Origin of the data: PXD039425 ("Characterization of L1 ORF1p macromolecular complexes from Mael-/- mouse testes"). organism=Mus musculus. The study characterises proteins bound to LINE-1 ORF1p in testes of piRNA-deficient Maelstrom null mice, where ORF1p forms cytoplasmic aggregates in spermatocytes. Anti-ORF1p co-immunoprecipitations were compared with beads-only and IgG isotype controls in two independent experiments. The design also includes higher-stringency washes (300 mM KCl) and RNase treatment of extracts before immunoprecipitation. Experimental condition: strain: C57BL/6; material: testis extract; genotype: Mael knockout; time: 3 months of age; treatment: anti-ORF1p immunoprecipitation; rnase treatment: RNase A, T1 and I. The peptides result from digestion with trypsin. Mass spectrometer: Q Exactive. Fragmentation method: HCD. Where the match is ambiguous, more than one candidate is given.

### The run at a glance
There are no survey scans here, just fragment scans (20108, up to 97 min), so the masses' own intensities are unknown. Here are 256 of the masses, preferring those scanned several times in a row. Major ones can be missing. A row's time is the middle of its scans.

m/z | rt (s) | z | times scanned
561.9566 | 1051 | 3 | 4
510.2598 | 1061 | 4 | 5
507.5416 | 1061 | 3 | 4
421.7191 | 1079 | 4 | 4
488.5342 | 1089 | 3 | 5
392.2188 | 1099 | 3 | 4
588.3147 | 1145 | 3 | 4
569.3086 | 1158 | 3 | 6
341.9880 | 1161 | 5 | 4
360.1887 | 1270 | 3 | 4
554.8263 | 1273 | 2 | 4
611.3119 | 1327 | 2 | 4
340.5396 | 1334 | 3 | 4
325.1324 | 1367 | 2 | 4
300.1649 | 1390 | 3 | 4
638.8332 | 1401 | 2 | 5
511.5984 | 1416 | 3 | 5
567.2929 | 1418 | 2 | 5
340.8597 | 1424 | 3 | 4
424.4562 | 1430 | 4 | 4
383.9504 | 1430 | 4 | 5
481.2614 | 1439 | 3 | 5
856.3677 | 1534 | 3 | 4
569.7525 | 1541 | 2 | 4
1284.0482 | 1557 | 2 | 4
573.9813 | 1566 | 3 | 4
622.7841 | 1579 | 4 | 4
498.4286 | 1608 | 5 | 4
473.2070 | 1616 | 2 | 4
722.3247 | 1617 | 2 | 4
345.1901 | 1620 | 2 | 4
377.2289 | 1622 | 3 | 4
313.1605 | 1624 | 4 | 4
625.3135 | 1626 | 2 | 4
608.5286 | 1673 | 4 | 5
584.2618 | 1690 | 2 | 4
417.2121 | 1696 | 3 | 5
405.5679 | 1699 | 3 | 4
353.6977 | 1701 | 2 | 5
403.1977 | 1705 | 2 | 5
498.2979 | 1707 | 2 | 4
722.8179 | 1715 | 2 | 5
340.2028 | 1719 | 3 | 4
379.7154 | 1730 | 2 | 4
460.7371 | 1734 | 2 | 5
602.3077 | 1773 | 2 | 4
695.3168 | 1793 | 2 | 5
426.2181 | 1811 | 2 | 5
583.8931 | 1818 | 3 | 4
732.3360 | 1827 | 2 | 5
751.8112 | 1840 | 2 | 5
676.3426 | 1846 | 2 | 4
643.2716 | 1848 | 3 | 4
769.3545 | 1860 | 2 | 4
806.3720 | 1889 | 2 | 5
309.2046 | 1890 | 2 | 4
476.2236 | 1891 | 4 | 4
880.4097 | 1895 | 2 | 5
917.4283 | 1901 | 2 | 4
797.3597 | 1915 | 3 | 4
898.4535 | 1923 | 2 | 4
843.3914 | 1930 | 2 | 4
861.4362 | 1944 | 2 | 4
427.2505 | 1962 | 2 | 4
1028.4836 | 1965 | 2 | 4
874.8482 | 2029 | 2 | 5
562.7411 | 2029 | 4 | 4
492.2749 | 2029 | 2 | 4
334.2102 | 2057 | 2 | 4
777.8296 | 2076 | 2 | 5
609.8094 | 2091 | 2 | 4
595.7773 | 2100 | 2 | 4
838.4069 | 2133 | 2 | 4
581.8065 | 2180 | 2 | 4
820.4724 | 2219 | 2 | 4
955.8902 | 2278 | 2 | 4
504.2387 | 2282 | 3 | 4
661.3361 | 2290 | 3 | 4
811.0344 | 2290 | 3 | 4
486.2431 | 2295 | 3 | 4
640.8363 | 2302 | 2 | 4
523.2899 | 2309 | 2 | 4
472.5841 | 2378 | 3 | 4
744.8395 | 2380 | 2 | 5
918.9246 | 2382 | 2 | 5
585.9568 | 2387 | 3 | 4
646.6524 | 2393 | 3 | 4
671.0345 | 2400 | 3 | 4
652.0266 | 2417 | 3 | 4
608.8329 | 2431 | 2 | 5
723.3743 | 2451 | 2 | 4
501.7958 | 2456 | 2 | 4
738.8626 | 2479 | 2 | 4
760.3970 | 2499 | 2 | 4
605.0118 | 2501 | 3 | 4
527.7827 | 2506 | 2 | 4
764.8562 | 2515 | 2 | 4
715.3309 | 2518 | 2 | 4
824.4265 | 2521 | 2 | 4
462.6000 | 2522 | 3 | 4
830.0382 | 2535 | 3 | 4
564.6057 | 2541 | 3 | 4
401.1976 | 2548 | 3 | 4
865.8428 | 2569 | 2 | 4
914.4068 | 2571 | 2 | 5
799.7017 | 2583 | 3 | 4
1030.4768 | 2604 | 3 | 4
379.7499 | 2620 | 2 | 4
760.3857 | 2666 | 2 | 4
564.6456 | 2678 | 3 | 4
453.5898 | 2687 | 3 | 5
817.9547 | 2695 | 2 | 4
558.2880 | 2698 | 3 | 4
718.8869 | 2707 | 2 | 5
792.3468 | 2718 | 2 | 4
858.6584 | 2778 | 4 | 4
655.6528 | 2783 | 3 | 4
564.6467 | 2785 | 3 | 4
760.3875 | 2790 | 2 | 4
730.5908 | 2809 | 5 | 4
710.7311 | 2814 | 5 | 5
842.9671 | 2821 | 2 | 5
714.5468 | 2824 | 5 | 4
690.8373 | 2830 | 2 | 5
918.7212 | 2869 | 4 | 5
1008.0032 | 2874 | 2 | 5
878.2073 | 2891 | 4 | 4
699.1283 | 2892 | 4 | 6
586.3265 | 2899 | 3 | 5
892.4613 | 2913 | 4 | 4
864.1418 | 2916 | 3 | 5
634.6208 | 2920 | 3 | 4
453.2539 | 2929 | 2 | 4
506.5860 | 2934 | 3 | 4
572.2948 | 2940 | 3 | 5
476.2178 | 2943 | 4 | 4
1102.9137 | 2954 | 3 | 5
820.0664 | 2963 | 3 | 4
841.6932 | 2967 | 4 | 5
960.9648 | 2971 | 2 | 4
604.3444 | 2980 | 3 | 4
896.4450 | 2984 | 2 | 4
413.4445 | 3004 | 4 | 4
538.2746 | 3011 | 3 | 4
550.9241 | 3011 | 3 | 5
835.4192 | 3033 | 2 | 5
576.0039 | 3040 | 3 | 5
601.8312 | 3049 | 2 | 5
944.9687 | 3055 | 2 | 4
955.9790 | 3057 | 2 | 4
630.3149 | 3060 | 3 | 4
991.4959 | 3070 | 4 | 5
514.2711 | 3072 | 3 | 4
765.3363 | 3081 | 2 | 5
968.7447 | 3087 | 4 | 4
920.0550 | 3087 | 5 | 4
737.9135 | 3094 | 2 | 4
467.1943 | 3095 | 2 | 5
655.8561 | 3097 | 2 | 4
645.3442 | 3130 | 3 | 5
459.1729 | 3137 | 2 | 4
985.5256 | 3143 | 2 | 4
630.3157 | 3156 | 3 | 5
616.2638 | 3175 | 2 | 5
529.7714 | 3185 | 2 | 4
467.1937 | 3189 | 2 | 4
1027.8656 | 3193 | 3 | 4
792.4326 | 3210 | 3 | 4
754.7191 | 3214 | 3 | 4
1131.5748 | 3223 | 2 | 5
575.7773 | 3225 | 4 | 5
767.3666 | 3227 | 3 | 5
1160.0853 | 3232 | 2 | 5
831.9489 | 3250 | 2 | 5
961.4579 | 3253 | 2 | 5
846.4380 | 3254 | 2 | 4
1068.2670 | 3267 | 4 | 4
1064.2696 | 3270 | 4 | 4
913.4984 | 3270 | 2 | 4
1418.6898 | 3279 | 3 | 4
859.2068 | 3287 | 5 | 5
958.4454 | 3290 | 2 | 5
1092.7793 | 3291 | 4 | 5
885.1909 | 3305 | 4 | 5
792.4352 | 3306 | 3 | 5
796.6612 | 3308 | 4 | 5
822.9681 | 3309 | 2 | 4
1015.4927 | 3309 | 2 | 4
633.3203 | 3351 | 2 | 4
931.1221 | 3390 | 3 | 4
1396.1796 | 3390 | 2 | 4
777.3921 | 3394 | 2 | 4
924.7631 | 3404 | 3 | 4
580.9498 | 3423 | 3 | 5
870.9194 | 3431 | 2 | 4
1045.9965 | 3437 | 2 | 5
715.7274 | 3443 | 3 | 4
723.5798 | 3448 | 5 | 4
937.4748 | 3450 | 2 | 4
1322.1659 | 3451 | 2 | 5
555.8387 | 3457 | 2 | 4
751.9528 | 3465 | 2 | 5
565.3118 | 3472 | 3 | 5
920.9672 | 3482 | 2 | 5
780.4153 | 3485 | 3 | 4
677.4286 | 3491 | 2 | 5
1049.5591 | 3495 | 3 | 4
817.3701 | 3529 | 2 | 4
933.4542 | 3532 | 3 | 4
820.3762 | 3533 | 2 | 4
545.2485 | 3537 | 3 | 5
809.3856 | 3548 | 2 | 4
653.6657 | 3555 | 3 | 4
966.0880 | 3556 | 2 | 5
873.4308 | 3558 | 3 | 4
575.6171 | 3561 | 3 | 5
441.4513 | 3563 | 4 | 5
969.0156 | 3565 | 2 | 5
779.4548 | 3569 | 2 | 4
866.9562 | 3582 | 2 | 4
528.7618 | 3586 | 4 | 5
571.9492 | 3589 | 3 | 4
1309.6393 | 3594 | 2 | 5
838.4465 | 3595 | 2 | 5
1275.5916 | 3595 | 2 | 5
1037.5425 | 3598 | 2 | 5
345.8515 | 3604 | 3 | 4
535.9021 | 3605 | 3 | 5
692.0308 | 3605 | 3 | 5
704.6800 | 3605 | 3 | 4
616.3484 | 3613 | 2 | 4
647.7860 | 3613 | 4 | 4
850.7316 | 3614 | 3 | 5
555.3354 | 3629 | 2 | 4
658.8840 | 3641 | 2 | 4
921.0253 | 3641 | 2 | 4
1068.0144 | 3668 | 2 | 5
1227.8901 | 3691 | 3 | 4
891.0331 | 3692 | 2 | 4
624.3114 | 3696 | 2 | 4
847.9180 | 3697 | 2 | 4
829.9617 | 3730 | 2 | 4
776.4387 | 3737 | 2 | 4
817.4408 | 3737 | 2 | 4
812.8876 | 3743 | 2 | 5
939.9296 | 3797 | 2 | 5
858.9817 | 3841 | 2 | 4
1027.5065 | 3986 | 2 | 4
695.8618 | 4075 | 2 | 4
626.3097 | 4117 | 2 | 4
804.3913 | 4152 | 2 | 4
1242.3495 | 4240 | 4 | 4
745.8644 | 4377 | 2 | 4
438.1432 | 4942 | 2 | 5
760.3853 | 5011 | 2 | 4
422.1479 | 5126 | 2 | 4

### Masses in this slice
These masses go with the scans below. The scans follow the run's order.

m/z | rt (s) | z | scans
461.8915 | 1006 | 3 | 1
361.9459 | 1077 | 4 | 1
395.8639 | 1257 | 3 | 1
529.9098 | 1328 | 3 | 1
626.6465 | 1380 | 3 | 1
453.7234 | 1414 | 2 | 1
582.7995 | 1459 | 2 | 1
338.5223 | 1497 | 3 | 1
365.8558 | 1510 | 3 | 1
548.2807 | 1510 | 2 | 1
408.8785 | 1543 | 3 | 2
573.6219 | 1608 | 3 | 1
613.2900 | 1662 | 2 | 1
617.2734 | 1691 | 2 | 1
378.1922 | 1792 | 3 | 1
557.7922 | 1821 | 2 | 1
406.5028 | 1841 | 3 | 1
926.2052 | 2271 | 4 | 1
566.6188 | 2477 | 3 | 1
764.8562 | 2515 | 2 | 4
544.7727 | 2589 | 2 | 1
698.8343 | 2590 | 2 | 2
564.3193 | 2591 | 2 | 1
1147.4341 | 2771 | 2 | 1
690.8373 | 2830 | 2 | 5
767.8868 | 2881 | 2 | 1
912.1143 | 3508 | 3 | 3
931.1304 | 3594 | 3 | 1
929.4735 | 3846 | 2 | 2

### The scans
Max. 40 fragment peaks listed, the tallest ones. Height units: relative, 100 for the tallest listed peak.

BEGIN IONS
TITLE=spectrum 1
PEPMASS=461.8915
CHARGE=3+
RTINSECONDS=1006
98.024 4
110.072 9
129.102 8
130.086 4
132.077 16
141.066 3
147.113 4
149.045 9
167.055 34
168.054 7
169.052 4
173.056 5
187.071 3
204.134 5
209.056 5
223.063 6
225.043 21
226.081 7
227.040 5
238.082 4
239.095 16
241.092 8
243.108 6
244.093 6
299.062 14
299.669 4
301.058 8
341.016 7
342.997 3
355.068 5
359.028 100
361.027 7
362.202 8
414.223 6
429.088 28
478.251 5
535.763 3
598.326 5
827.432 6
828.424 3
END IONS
Interpreted peaks: imm(H) (110.072), y1-H2O (129.102), y1-NH3 (130.086), y1 (147.113), y2 (204.134), b2-NH3 (226.081), b2 (243.108), y6^2+ (299.669), y4 (362.202), y9^2+ (414.223), y11^2+ (478.251), y12^2+ (535.763), y6 (598.326), y9 (827.432)
Peptide call: NQADGAGTAHVSAGK (secure)

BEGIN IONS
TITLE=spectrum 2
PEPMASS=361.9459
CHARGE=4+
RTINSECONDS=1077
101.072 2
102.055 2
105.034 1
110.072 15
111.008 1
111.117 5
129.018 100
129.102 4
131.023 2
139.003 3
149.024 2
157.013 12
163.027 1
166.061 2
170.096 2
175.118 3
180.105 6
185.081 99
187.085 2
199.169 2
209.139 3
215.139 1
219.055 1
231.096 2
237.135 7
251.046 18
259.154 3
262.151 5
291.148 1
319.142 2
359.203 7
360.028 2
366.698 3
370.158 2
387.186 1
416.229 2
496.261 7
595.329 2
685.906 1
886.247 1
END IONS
Interpreted peaks: imm(Q) (101.072), imm(E) (102.055), imm(H) (110.072), y1 (175.118), y3^2+ (180.105), y2 (262.151), y3 (359.203), y6^2+ (366.698), b3-NH3 (370.158), b3 (387.186), y7^2+ (416.229), y4 (496.261), y5 (595.329)
Peptide call: KEEVQVHVHPSR (secure)

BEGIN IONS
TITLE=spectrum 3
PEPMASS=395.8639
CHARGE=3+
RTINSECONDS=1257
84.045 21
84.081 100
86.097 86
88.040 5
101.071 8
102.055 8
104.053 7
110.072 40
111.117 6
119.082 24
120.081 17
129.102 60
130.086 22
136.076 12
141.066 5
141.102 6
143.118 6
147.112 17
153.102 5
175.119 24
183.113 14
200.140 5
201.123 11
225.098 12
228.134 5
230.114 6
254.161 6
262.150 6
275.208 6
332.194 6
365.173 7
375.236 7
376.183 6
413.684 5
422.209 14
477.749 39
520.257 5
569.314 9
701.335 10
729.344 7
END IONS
Interpreted peaks: imm(Q-NH3) (84.045), imm(L/I) (86.097), imm(Q) (101.071), imm(H) (110.072), y1 (175.119), b2 (230.114), y2 (262.150), y6^2+ (365.173), y3 (375.236), y7-NH3^2+ (413.684), y5 (569.314), y6 (729.344)
Peptide call: TQLNC(+57.02)GHLSR (secure)

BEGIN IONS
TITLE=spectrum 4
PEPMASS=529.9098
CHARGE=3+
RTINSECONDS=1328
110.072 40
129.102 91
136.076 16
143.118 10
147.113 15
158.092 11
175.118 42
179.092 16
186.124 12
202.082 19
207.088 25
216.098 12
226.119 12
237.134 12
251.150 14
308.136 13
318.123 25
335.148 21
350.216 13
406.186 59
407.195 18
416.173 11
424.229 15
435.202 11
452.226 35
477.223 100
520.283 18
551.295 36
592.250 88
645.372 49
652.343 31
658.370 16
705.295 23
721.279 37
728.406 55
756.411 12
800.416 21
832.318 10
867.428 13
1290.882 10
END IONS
Interpreted peaks: imm(H) (110.072), y1-NH3 (158.092), y1 (175.118), b2 (202.082), internal SQ (216.098), internal HV (237.134), internal LH (251.150), y2-NH3 (318.123), y2 (335.148), internal LHV (350.216), y3 (406.186), y7-H2O^2+ (416.173), a4 (424.229), b4-NH3 (435.202), b4 (452.226), y4 (477.223), b5 (551.295), y5 (592.250), b6 (652.343), y7-NH3 (832.318), b8 (867.428)
Peptide call: SNLHVTSQEDAAC(+57.02)R (secure)

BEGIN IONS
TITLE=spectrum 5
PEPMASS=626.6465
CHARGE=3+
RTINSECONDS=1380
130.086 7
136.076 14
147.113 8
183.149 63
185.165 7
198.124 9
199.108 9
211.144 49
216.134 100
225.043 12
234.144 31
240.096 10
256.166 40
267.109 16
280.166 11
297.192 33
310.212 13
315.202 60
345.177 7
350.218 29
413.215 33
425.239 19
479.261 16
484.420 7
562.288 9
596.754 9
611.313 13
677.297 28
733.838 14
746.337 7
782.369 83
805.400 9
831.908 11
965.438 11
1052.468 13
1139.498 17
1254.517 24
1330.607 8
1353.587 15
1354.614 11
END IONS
Interpreted peaks: y1-NH3 (130.086), y1 (147.113), internal PL-CO (183.149), b2-H2O (198.124), b2-NH3 (199.108), internal PL (211.144), b2 (216.134), y2 (234.144), b3-H2O (297.192), internal VPL (310.212), b3 (315.202), y3-H2O (345.177), internal PLVD (425.239), y5 (562.288), y12^2+ (677.297), y13^2+ (733.838), y14^2+ (782.369), y7 (805.400), y15^2+ (831.908), y8 (965.438), y9 (1052.468), y10 (1139.498), y11 (1254.517), y12 (1353.587)
Peptide call: SKVPLVDSSC(+57.02)KDQAESK (secure)

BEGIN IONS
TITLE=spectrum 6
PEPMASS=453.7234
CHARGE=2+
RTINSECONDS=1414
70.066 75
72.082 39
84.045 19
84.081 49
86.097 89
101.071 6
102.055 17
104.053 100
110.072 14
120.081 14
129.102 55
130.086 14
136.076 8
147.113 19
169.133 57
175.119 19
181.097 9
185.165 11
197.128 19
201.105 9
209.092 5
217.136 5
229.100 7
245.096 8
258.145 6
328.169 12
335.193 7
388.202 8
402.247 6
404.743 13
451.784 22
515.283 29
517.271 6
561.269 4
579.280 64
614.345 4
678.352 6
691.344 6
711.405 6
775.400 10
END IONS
Interpreted peaks: imm(P) (70.066), imm(V) (72.082), imm(K-NH3) (84.081), imm(M) (104.053), y1-H2O (129.102), y1-NH3 (130.086), y1 (147.113), internal PV-CO (169.133), internal PV (197.128), a2 (201.105), b2 (229.100), internal PM(+15.99) (245.096), b3 (328.169), y3 (335.193), y7^2+ (388.202), y5-CH4SO (515.283), y5-H2O (561.269), y5 (579.280), y6 (678.352), y7-CH4SO (711.405), y7 (775.400)
Peptide call: MPVPM(+15.99)TSK (secure)

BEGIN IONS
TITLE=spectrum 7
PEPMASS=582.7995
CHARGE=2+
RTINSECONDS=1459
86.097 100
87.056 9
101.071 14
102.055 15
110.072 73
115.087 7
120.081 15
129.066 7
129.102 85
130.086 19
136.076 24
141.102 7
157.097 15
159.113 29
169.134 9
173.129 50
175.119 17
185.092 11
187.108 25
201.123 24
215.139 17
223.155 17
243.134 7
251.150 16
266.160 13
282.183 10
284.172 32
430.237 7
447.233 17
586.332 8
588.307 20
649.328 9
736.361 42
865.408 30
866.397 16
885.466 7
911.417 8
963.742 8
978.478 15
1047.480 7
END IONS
Interpreted peaks: imm(L/I) (86.097), imm(E) (102.055), imm(H) (110.072), y1-H2O (129.102), y1-NH3 (130.086), imm(Y) (136.076), a2 (159.113), internal SL-CO (173.129), b2 (187.108), internal SL (201.123), internal LE-CO (215.139), internal LE (243.134), y2-H2O (266.160), b3-H2O (282.183), y2 (284.172), y3 (447.233), y5 (649.328), y6 (736.361), y7 (865.408), y8 (978.478)
Peptide call: VSLESTTYHK (secure)

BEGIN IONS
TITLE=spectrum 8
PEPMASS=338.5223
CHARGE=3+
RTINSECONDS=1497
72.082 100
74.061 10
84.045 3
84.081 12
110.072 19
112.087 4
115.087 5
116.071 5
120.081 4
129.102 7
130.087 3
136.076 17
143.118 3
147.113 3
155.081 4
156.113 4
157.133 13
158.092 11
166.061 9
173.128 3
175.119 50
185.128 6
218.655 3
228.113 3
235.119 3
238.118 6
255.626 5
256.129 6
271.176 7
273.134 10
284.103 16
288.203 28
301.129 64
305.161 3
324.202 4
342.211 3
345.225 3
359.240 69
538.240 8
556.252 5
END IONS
Interpreted peaks: imm(V) (72.082), imm(T) (74.061), imm(H) (110.072), imm(R-NH3) (112.087), imm(Y) (136.076), internal PG (155.081), internal AL-CO (157.133), y1-NH3 (158.092), y1 (175.119), internal AL (185.128), internal HP (235.119), internal PGT-H2O (238.118), internal PGT (256.129), y2-NH3 (271.176), a2 (273.134), y2 (288.203), b2 (301.129), y3-NH3 (342.211), y3 (359.240), b5-H2O (538.240), b5 (556.252)
Peptide call: YHPGTVALR (secure)

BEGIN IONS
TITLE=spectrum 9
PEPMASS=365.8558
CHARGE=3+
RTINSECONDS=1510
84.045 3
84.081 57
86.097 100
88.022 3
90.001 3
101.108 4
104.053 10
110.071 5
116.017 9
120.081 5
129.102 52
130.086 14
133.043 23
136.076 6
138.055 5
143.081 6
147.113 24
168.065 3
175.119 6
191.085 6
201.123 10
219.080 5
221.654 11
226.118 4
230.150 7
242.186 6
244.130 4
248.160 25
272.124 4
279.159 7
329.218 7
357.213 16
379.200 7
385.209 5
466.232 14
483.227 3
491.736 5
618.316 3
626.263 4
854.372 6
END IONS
Interpreted peaks: imm(K-NH3) (84.081), imm(L/I) (86.097), imm(K) (101.108), imm(M) (104.053), y1-H2O (129.102), y1-NH3 (130.086), imm(C(cam)) (133.043), y1 (147.113), internal SM-CO (191.085), internal SM (219.080), y2-H2O (230.150), b2 (242.186), internal KD (244.130), y2 (248.160), a3 (329.218), b3 (357.213), y3 (379.200), y4 (466.232), y8-NH3^2+ (483.227), y8^2+ (491.736), y5 (626.263), y7 (854.372)
Peptide call: LKDIC(+57.02)SMTK (secure)

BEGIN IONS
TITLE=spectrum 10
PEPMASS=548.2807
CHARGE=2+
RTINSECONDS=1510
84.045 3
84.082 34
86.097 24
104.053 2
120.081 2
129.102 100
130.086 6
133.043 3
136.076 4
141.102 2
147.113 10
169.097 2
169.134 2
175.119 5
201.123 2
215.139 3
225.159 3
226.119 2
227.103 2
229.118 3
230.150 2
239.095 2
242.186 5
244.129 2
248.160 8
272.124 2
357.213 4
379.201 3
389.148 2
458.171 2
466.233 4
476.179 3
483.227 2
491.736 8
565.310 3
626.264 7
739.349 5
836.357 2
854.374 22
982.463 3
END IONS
The same neutral mass as scan 9, at another charge and at about the same time. Recurring here: scan 9's b3, y1, y2, y3, y4, y5, y7 and y8^2+.
Interpreted peaks: imm(K-NH3) (84.082), imm(L/I) (86.097), imm(M) (104.053), y1-H2O (129.102), y1-NH3 (130.086), imm(C(cam)) (133.043), y1 (147.113), b2-NH3 (225.159), y2-H2O (230.150), b2 (242.186), y2 (248.160), b3 (357.213), y3 (379.201), internal DIC(+57.02) (389.148), y4 (466.233), internal DIC(+57.02)S (476.179), y8-NH3^2+ (483.227), y8^2+ (491.736), y5 (626.264), y6 (739.349), y7-H2O (836.357), y7 (854.374), y8 (982.463)
Peptide call: LKDIC(+57.02)SMTK (secure)

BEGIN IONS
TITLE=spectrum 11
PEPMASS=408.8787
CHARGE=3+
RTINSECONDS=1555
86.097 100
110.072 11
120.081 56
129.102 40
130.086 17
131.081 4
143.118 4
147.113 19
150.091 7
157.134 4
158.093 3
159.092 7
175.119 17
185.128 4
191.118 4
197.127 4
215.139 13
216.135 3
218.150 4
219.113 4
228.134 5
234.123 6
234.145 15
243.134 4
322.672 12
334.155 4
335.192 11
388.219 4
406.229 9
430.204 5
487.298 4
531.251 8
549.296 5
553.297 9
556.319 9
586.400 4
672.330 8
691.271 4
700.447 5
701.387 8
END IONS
Interpreted peaks: imm(L/I) (86.097), imm(F) (120.081), y1-H2O (129.102), y1-NH3 (130.086), a2 (131.081), y1 (147.113), b3^2+ (158.093), y3-H2O^2+ (159.092), internal FA-CO (191.118), internal EI-CO (215.139), y2-H2O (216.135), internal FA (219.113), y2 (234.145), internal EI (243.134), y3 (335.192), y4-H2O (388.219), y4 (406.229), b4 (430.204), b10-NH3^2+ (531.251), y5 (553.297), b6 (672.330)
Peptide call: ASRDEIFATSK (secure)

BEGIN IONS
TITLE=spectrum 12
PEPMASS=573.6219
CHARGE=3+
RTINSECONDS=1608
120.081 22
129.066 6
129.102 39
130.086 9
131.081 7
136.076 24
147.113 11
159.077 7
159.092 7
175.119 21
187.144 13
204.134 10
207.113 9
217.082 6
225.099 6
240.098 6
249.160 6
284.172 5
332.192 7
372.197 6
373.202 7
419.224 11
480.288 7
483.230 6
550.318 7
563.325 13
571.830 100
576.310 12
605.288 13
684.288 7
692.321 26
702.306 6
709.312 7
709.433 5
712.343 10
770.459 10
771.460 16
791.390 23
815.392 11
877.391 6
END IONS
Interpreted peaks: y1-H2O (129.102), y1-NH3 (130.086), y1 (147.113), y2 (204.134), a2 (217.082), y4 (332.192), y5 (419.224), y7 (605.288), y8 (692.321), b6 (702.306), y9 (791.390), b7 (815.392)
Peptide call: DEKNQSIIVSGESGAGK (secure)

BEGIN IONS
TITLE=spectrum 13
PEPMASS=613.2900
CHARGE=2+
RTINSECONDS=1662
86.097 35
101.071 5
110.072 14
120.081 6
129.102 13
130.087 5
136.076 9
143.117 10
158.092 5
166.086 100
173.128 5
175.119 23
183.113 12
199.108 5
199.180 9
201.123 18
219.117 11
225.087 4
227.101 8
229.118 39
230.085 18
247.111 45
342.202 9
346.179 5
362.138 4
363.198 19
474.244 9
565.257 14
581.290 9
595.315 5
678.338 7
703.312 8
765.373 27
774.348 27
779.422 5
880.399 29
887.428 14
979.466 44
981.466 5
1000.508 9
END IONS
Interpreted peaks: imm(L/I) (86.097), y1-NH3 (158.092), internal SI-CO (173.128), y1 (175.119), b2-CH4SO (183.113), internal SI (201.123), a2 (219.117), b2 (247.111), b3 (346.179), internal M(+15.99)VD (362.138), y3 (363.198), y5 (565.257), parent-CH4SO^2+ (581.290), y6 (678.338), y7 (765.373), y8 (880.399), y9 (979.466)
Peptide call: VM(+15.99)VDSISDTSR (secure)

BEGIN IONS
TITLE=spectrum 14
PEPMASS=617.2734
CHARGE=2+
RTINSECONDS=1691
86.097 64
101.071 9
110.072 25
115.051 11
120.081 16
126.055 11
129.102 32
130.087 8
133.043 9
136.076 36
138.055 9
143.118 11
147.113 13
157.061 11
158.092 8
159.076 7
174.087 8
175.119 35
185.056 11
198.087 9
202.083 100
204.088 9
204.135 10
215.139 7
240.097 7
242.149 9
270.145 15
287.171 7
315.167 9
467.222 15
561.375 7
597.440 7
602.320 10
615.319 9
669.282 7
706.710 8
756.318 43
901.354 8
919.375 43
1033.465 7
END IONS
Interpreted peaks: imm(L/I) (86.097), imm(Y) (136.076), y1-NH3 (158.092), a2 (174.087), y1 (175.119), b2-NH3 (185.056), b2 (202.083), a3 (287.171), b3 (315.167), y3 (467.222), y5 (669.282), y6 (756.318), y7 (919.375)
Peptide call: SNIYSSDYER (secure)

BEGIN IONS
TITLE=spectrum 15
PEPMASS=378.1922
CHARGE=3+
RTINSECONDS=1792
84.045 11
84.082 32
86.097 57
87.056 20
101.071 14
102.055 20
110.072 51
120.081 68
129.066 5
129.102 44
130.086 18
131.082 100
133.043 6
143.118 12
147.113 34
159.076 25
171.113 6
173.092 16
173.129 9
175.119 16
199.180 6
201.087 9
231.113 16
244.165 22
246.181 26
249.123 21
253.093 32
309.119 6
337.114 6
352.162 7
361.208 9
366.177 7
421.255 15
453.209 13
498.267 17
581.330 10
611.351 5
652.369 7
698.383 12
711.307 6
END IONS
Interpreted peaks: imm(E-H2O) (84.045), imm(K-NH3) (84.082), imm(L/I) (86.097), imm(E) (102.055), imm(H) (110.072), imm(F) (120.081), y1-H2O (129.102), y1-NH3 (130.086), a2 (131.082), y1 (147.113), b2 (159.076), internal AE-CO (173.092), internal AE (201.087), y2 (246.181), internal HD (253.093), internal HDV (352.162), y3 (361.208), internal IHD (366.177), internal SIHD (453.209), y4 (498.267), y5 (611.351), y6 (698.383)
Peptide call: SAEFSIHDVK (secure)

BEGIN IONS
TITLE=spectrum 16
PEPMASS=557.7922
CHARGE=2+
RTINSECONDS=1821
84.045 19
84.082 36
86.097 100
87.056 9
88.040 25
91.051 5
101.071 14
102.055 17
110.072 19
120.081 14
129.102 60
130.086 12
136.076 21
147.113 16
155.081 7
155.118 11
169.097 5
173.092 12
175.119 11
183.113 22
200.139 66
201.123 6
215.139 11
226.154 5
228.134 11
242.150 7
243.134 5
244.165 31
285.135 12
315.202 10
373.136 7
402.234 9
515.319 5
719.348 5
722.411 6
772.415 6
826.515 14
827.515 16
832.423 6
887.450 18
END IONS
Interpreted peaks: imm(E-H2O) (84.045), imm(K-NH3) (84.082), imm(L/I) (86.097), a1 (87.056), imm(D) (88.040), imm(Q) (101.071), imm(E) (102.055), y1-H2O (129.102), y1-NH3 (130.086), y1 (147.113), internal AP (169.097), internal LS-H2O (183.113), a2 (200.139), internal LS (201.123), y2-H2O (226.154), b2 (228.134), internal QL (242.150), y2 (244.165), y3 (315.202), internal DEQ (373.136), y4 (402.234), y5 (515.319), y7 (772.415), y8 (887.450)
Peptide call: NLDEQLSAPK (secure)

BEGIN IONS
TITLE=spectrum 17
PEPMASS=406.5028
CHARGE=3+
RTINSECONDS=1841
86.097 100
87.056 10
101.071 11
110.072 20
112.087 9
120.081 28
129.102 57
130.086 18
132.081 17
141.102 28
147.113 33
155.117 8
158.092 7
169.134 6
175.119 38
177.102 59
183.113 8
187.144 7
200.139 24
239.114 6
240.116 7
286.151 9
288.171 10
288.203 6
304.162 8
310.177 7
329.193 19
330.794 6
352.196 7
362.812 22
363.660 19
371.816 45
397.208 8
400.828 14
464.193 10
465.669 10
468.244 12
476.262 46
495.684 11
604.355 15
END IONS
Interpreted peaks: imm(L/I) (86.097), a1 (87.056), imm(R-NH3) (112.087), y1-NH3 (158.092), y1 (175.119), a2 (200.139), y2-H2O (286.151), y2 (304.162), y7^3+ (330.794), parent-NH3^3+ (400.828), y3 (464.193), y7^2+ (495.684)
Peptide call: NIPVYEC(+57.02)ER with a calcium ion in place of two protons (+37.947 Da) (unlocalised) (favoured)

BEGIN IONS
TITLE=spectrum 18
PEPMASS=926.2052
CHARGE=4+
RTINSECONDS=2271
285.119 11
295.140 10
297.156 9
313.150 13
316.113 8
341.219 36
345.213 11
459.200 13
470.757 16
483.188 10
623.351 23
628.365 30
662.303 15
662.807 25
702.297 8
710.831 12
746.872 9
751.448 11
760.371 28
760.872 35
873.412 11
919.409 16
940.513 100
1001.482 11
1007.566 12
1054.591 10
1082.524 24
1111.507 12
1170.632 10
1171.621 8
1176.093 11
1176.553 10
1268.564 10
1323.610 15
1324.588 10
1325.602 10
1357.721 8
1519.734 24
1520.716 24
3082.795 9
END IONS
Interpreted peaks: internal SQP-H2O (295.140), internal SQP (313.150), internal EGE (316.113), y3 (345.213), b4 (459.200), y9^2+ (470.757), y6 (628.365), b12^2+ (662.303), b13^2+ (710.831), b14^2+ (760.371), b14^2+ M+1 (760.872), b16^2+ (873.412), y9 (940.513), b24^2+ (1268.564), b12 (1323.610), b14 (1519.734)
Peptide call: YSAHPLSSHQSQPVPESTSAEGEELLPSQPSVTPK (probable)

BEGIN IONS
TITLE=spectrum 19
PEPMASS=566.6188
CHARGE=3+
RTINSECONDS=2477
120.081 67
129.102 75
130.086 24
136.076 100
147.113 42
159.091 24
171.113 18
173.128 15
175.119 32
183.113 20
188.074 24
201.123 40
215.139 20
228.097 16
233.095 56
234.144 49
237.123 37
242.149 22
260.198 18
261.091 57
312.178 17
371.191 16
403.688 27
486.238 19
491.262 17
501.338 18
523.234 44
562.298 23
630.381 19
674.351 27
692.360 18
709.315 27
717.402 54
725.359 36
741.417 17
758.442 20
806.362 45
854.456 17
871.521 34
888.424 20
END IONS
Interpreted peaks: imm(F) (120.081), y1-H2O (129.102), y1-NH3 (130.086), y1 (147.113), imm(W) (159.091), y2 (234.144), y7^2+ (403.688), y5 (523.234), b6-H2O (674.351), b6 (692.360), y6 (709.315), y7 (806.362)
Peptide call: KFTDVTLSPWSSDSK (probable)
Likely interfering peptide: MELQEIQLK [z=2] - y2 (260.198), b2 (261.091), y4 (501.338), y5 (630.381), y6 (758.442), y7 (871.521)

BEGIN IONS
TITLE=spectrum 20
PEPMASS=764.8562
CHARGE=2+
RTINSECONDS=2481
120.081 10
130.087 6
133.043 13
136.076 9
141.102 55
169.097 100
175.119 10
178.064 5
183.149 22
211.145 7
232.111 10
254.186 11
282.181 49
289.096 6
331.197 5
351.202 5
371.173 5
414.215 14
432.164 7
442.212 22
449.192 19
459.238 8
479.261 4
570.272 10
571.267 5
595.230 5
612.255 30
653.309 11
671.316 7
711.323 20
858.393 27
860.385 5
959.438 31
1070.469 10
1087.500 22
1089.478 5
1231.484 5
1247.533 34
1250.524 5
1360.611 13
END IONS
Interpreted peaks: nothing assigned
Peptide call: not identified

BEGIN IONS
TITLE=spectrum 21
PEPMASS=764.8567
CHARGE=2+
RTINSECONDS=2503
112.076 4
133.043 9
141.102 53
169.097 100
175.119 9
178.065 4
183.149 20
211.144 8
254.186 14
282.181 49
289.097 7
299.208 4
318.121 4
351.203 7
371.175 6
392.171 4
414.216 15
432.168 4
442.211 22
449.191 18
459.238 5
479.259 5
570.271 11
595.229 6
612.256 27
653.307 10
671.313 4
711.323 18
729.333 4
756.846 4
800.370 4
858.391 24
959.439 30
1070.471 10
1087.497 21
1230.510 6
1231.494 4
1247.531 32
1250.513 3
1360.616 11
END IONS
Interpreted peaks: nothing assigned
Peptide call: unidentified

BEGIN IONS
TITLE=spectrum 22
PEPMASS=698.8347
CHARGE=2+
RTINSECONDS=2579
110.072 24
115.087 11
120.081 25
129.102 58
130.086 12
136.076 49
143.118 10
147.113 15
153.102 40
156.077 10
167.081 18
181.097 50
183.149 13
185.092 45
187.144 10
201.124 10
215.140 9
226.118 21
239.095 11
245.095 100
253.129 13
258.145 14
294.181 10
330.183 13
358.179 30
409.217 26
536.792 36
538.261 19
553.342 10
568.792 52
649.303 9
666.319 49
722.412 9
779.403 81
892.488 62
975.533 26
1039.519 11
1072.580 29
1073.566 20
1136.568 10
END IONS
Interpreted peaks: imm(Y) (136.076), internal PM(+15.99)I (358.179), y3 (409.217), y9-CH4SO^2+ (536.792), y4 (538.261), y9^2+ (568.792), y5 (666.319), y6 (779.403), y7 (892.488), y8 (1039.519), y9-CH4SO (1072.580), y9 (1136.568)
Peptide call: EMPM(+15.99)IIQEAYR (secure)

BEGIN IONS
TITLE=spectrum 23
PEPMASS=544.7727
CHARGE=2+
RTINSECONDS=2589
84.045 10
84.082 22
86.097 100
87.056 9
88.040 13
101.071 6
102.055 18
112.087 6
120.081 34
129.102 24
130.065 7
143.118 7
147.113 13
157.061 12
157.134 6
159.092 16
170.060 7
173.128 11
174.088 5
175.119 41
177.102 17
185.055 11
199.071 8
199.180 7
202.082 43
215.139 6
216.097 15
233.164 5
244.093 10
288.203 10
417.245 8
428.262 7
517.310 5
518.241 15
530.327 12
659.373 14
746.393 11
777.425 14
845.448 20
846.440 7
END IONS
Interpreted peaks: imm(E-H2O) (84.045), imm(L/I) (86.097), a1 (87.056), imm(E) (102.055), imm(R-NH3) (112.087), imm(W) (159.092), y1 (175.119), a2 (216.097), b2 (244.093), y3 (417.245), y4 (530.327), y5 (659.373), y6 (845.448)
Peptide call: NEWEILER (secure)

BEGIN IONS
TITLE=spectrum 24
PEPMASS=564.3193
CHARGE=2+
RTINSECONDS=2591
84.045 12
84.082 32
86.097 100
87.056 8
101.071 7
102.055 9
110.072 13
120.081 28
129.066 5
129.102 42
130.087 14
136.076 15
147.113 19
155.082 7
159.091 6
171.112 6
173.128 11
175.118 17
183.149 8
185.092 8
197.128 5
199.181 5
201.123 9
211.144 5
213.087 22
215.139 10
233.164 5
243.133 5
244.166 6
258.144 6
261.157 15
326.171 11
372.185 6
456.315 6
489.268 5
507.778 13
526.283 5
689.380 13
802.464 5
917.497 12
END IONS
Interpreted peaks: imm(E-H2O) (84.045), imm(K-NH3) (84.082), imm(L/I) (86.097), imm(N) (87.056), imm(E) (102.055), y1-H2O (129.102), y1-NH3 (130.087), y1 (147.113), internal LS-CO (173.128), a2 (183.149), internal PD-CO (185.092), internal LS (201.123), b2 (211.144), internal PD (213.087), y2 (261.157), b3 (326.171), y3-H2O (372.185), y4 (489.268), y9^2+ (507.778), b5 (526.283), y6 (689.380), y7 (802.464), y8 (917.497)
Peptide call: LPDLSLVENK (secure)

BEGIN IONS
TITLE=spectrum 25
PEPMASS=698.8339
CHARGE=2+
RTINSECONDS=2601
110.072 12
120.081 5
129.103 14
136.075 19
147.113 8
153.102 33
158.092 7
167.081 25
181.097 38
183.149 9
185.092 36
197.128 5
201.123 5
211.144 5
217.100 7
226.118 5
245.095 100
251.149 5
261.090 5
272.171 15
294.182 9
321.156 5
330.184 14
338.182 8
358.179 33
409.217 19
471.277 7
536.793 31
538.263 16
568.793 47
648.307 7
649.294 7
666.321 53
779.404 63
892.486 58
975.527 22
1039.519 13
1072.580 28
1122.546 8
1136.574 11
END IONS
Same precursor as scan 22 and at about the same time. The peaks in common include scan 22's y3, y4, y5, y6, y7, y8, y9 and y9^2+.
Interpreted peaks: imm(Y) (136.075), y1-NH3 (158.092), internal PM(+15.99)-CO (217.100), internal PM(+15.99) (245.095), b2 (261.090), y2-NH3 (321.156), y2 (338.182), internal PM(+15.99)I (358.179), y3 (409.217), y9-CH4SO^2+ (536.793), y4 (538.263), y9^2+ (568.793), y5-H2O (648.307), y5-NH3 (649.294), y5 (666.321), y6 (779.404), y7 (892.486), y8-CH4SO (975.527), y8 (1039.519), y9-CH4SO (1072.580), y9 (1136.574)
Peptide call: EMPM(+15.99)IIQEAYR (secure)

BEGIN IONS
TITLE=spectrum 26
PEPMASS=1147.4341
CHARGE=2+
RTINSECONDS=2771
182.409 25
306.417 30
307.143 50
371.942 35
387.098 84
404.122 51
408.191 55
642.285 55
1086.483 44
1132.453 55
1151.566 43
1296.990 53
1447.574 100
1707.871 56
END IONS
Interpreted peaks: y2 (307.143), b3-H2O (387.098), internal DC(+57.02)Q (404.122), y3 (408.191), y5 (642.285), y9 (1132.453), y11 (1447.574)
Peptide call: EDC(+57.02)QQWWEDC(+57.02)QSSFTC(+57.02)K (probable)

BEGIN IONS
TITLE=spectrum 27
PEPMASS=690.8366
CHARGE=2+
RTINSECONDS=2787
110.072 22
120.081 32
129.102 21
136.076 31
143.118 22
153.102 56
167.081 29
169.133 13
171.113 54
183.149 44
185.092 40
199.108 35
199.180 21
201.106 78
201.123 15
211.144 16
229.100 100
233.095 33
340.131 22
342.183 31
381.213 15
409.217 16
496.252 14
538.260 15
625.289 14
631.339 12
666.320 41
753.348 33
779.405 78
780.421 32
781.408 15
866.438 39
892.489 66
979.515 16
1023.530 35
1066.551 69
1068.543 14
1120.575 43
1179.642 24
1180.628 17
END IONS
Compared with scan 25, this peptide measures about 15.99 Da lighter. Shared peaks include scan 25's y3, y4, y5, y6 and y7. Shifted by that mass: that scan's y8 to 1023.530, y9 to 1120.575.
Interpreted peaks: imm(Y) (136.076), a2 (233.095), b3-H2O (340.131), internal PMI (342.183), y3 (409.217), y4 (538.260), y5 (666.320), y6 (779.405), y7 (892.489), y8 (1023.530), y9 (1120.575)
Peptide call: EMPMIIQEAYR (secure)

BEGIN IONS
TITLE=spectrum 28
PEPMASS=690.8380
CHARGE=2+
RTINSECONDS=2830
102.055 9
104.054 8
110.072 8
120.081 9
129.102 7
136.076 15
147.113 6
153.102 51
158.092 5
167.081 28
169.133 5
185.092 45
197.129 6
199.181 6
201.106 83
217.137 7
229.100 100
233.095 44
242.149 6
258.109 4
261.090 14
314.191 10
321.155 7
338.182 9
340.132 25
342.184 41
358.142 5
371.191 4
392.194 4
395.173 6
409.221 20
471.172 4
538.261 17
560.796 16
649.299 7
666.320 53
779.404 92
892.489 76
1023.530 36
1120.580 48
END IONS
The same precursor as scan 27. Shared peaks include scan 27's y3, y4, y5, y6, y7, y8 and y9.
Interpreted peaks: a1 (102.055), imm(M) (104.054), imm(Y) (136.076), y1-NH3 (158.092), internal MP-CO (201.106), internal MP (229.100), a2 (233.095), internal IQ (242.149), internal QE (258.109), b2 (261.090), y2-NH3 (321.155), y2 (338.182), b3-H2O (340.132), internal PMI (342.184), b3 (358.142), internal IQE (371.191), y3-NH3 (392.194), y3 (409.221), b4-H2O (471.172), y4 (538.261), y9^2+ (560.796), y5-NH3 (649.299), y5 (666.320), y6 (779.404), y7 (892.489), y8 (1023.530), y9 (1120.580)
Peptide call: EMPMIIQEAYR (secure)

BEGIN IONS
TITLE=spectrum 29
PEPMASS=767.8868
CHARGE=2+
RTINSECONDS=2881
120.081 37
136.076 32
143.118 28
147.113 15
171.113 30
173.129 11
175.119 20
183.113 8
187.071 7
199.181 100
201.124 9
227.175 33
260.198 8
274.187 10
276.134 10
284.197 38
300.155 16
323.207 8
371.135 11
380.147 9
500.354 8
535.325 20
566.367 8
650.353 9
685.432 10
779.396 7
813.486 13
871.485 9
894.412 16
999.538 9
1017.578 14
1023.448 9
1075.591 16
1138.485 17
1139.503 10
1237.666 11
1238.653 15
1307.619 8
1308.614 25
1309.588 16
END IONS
Interpreted peaks: imm(F) (120.081), internal IG-CO (143.118), y1 (147.113), internal IG (171.113), a2 (199.181), b2 (227.175), y2 (260.198), internal FQ (276.134), b3 (284.197), y4 (535.325), y5 (650.353), y6 (779.396), y7 (894.412), y8 (1023.448), y9 (1138.485), y11 (1308.614)
Peptide call: IIGIDEN(+0.98)EDFQLK (secure)

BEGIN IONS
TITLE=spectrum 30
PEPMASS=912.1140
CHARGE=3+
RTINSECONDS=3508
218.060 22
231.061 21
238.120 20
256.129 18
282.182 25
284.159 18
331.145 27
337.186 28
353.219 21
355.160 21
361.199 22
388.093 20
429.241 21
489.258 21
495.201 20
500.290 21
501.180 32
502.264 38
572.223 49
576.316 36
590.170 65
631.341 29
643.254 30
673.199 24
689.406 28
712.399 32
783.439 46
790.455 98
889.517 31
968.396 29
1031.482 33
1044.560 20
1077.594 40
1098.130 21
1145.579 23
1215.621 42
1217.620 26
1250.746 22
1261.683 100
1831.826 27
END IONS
Interpreted peaks: internal C(+57.02)G (218.060), b3-H2O (238.120), b3 (256.129), internal PLA (282.182), internal PSV (284.159), internal LGC(+57.02) (331.145), b4-H2O (337.186), b5 (502.264), y5 (576.316), internal PC(+57.02)C(+57.02)GD (590.170), y12^2+ (631.341), y6 (689.406), b7 (712.399), b8 (783.439), y7 (790.455), y8 (889.517), y10 (1077.594), y12 (1261.683)
Peptide call: APSVFPLAPC(+57.02)C(+57.02)GDTPSSTVTLGC(+57.02)LVK (probable)

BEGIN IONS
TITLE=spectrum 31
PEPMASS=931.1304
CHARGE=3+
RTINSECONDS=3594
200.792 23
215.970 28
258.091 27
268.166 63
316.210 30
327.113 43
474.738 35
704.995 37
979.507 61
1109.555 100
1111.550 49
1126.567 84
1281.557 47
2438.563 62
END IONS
Interpreted peaks: b9 (979.507), y10 (1109.555), b10 (1126.567)
Peptide call: DNVPFHGLVFPC(+57.02)SVLGAEDNYTLVK (uncertain)

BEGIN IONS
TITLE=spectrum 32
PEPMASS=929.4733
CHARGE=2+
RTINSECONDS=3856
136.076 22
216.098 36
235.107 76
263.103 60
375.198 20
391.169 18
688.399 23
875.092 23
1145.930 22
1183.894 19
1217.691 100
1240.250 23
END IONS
Interpreted peaks: imm(Y) (136.076), internal SQ (216.098), a2 (235.107), b2 (263.103), y4 (375.198), y7 (688.399), y12 (1217.691)
Peptide call: DFSQYPGVLYSLLGGNK (probable)

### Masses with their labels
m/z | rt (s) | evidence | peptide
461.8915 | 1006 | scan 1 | NQADGAGTAHVSAGK
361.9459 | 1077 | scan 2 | KEEVQVHVHPSR
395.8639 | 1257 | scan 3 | TQLNC(+57.02)GHLSR
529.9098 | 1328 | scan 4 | SNLHVTSQEDAAC(+57.02)R
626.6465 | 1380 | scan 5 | SKVPLVDSSC(+57.02)KDQAESK
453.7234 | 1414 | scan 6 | MPVPM(+15.99)TSK
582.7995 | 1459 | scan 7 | VSLESTTYHK
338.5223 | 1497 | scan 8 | YHPGTVALR
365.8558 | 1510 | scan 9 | LKDIC(+57.02)SMTK
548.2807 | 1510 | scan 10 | LKDIC(+57.02)SMTK
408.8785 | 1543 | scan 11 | ASRDEIFATSK
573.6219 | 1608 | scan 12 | DEKNQSIIVSGESGAGK
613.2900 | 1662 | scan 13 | VM(+15.99)VDSISDTSR
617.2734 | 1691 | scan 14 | SNIYSSDYER
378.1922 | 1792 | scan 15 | SAEFSIHDVK
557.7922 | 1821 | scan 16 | NLDEQLSAPK
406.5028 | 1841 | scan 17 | NIPVYEC(+57.02)ER with a calcium ion in place of two protons (+37.947 Da) (unlocalised) (uncertain)
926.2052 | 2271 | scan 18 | YSAHPLSSHQSQPVPESTSAEGEELLPSQPSVTPK
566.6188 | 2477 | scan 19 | KFTDVTLSPWSSDSK
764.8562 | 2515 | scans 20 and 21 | no label
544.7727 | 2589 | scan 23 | NEWEILER
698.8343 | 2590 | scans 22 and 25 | EMPM(+15.99)IIQEAYR
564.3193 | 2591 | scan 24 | LPDLSLVENK
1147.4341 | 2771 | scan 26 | EDC(+57.02)QQWWEDC(+57.02)QSSFTC(+57.02)K
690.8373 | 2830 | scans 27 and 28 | EMPMIIQEAYR
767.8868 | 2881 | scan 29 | IIGIDEN(+0.98)EDFQLK
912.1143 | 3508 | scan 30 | APSVFPLAPC(+57.02)C(+57.02)GDTPSSTVTLGC(+57.02)LVK
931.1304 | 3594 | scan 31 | DNVPFHGLVFPC(+57.02)SVLGAEDNYTLVK (uncertain)
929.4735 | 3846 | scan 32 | DFSQYPGVLYSLLGGNK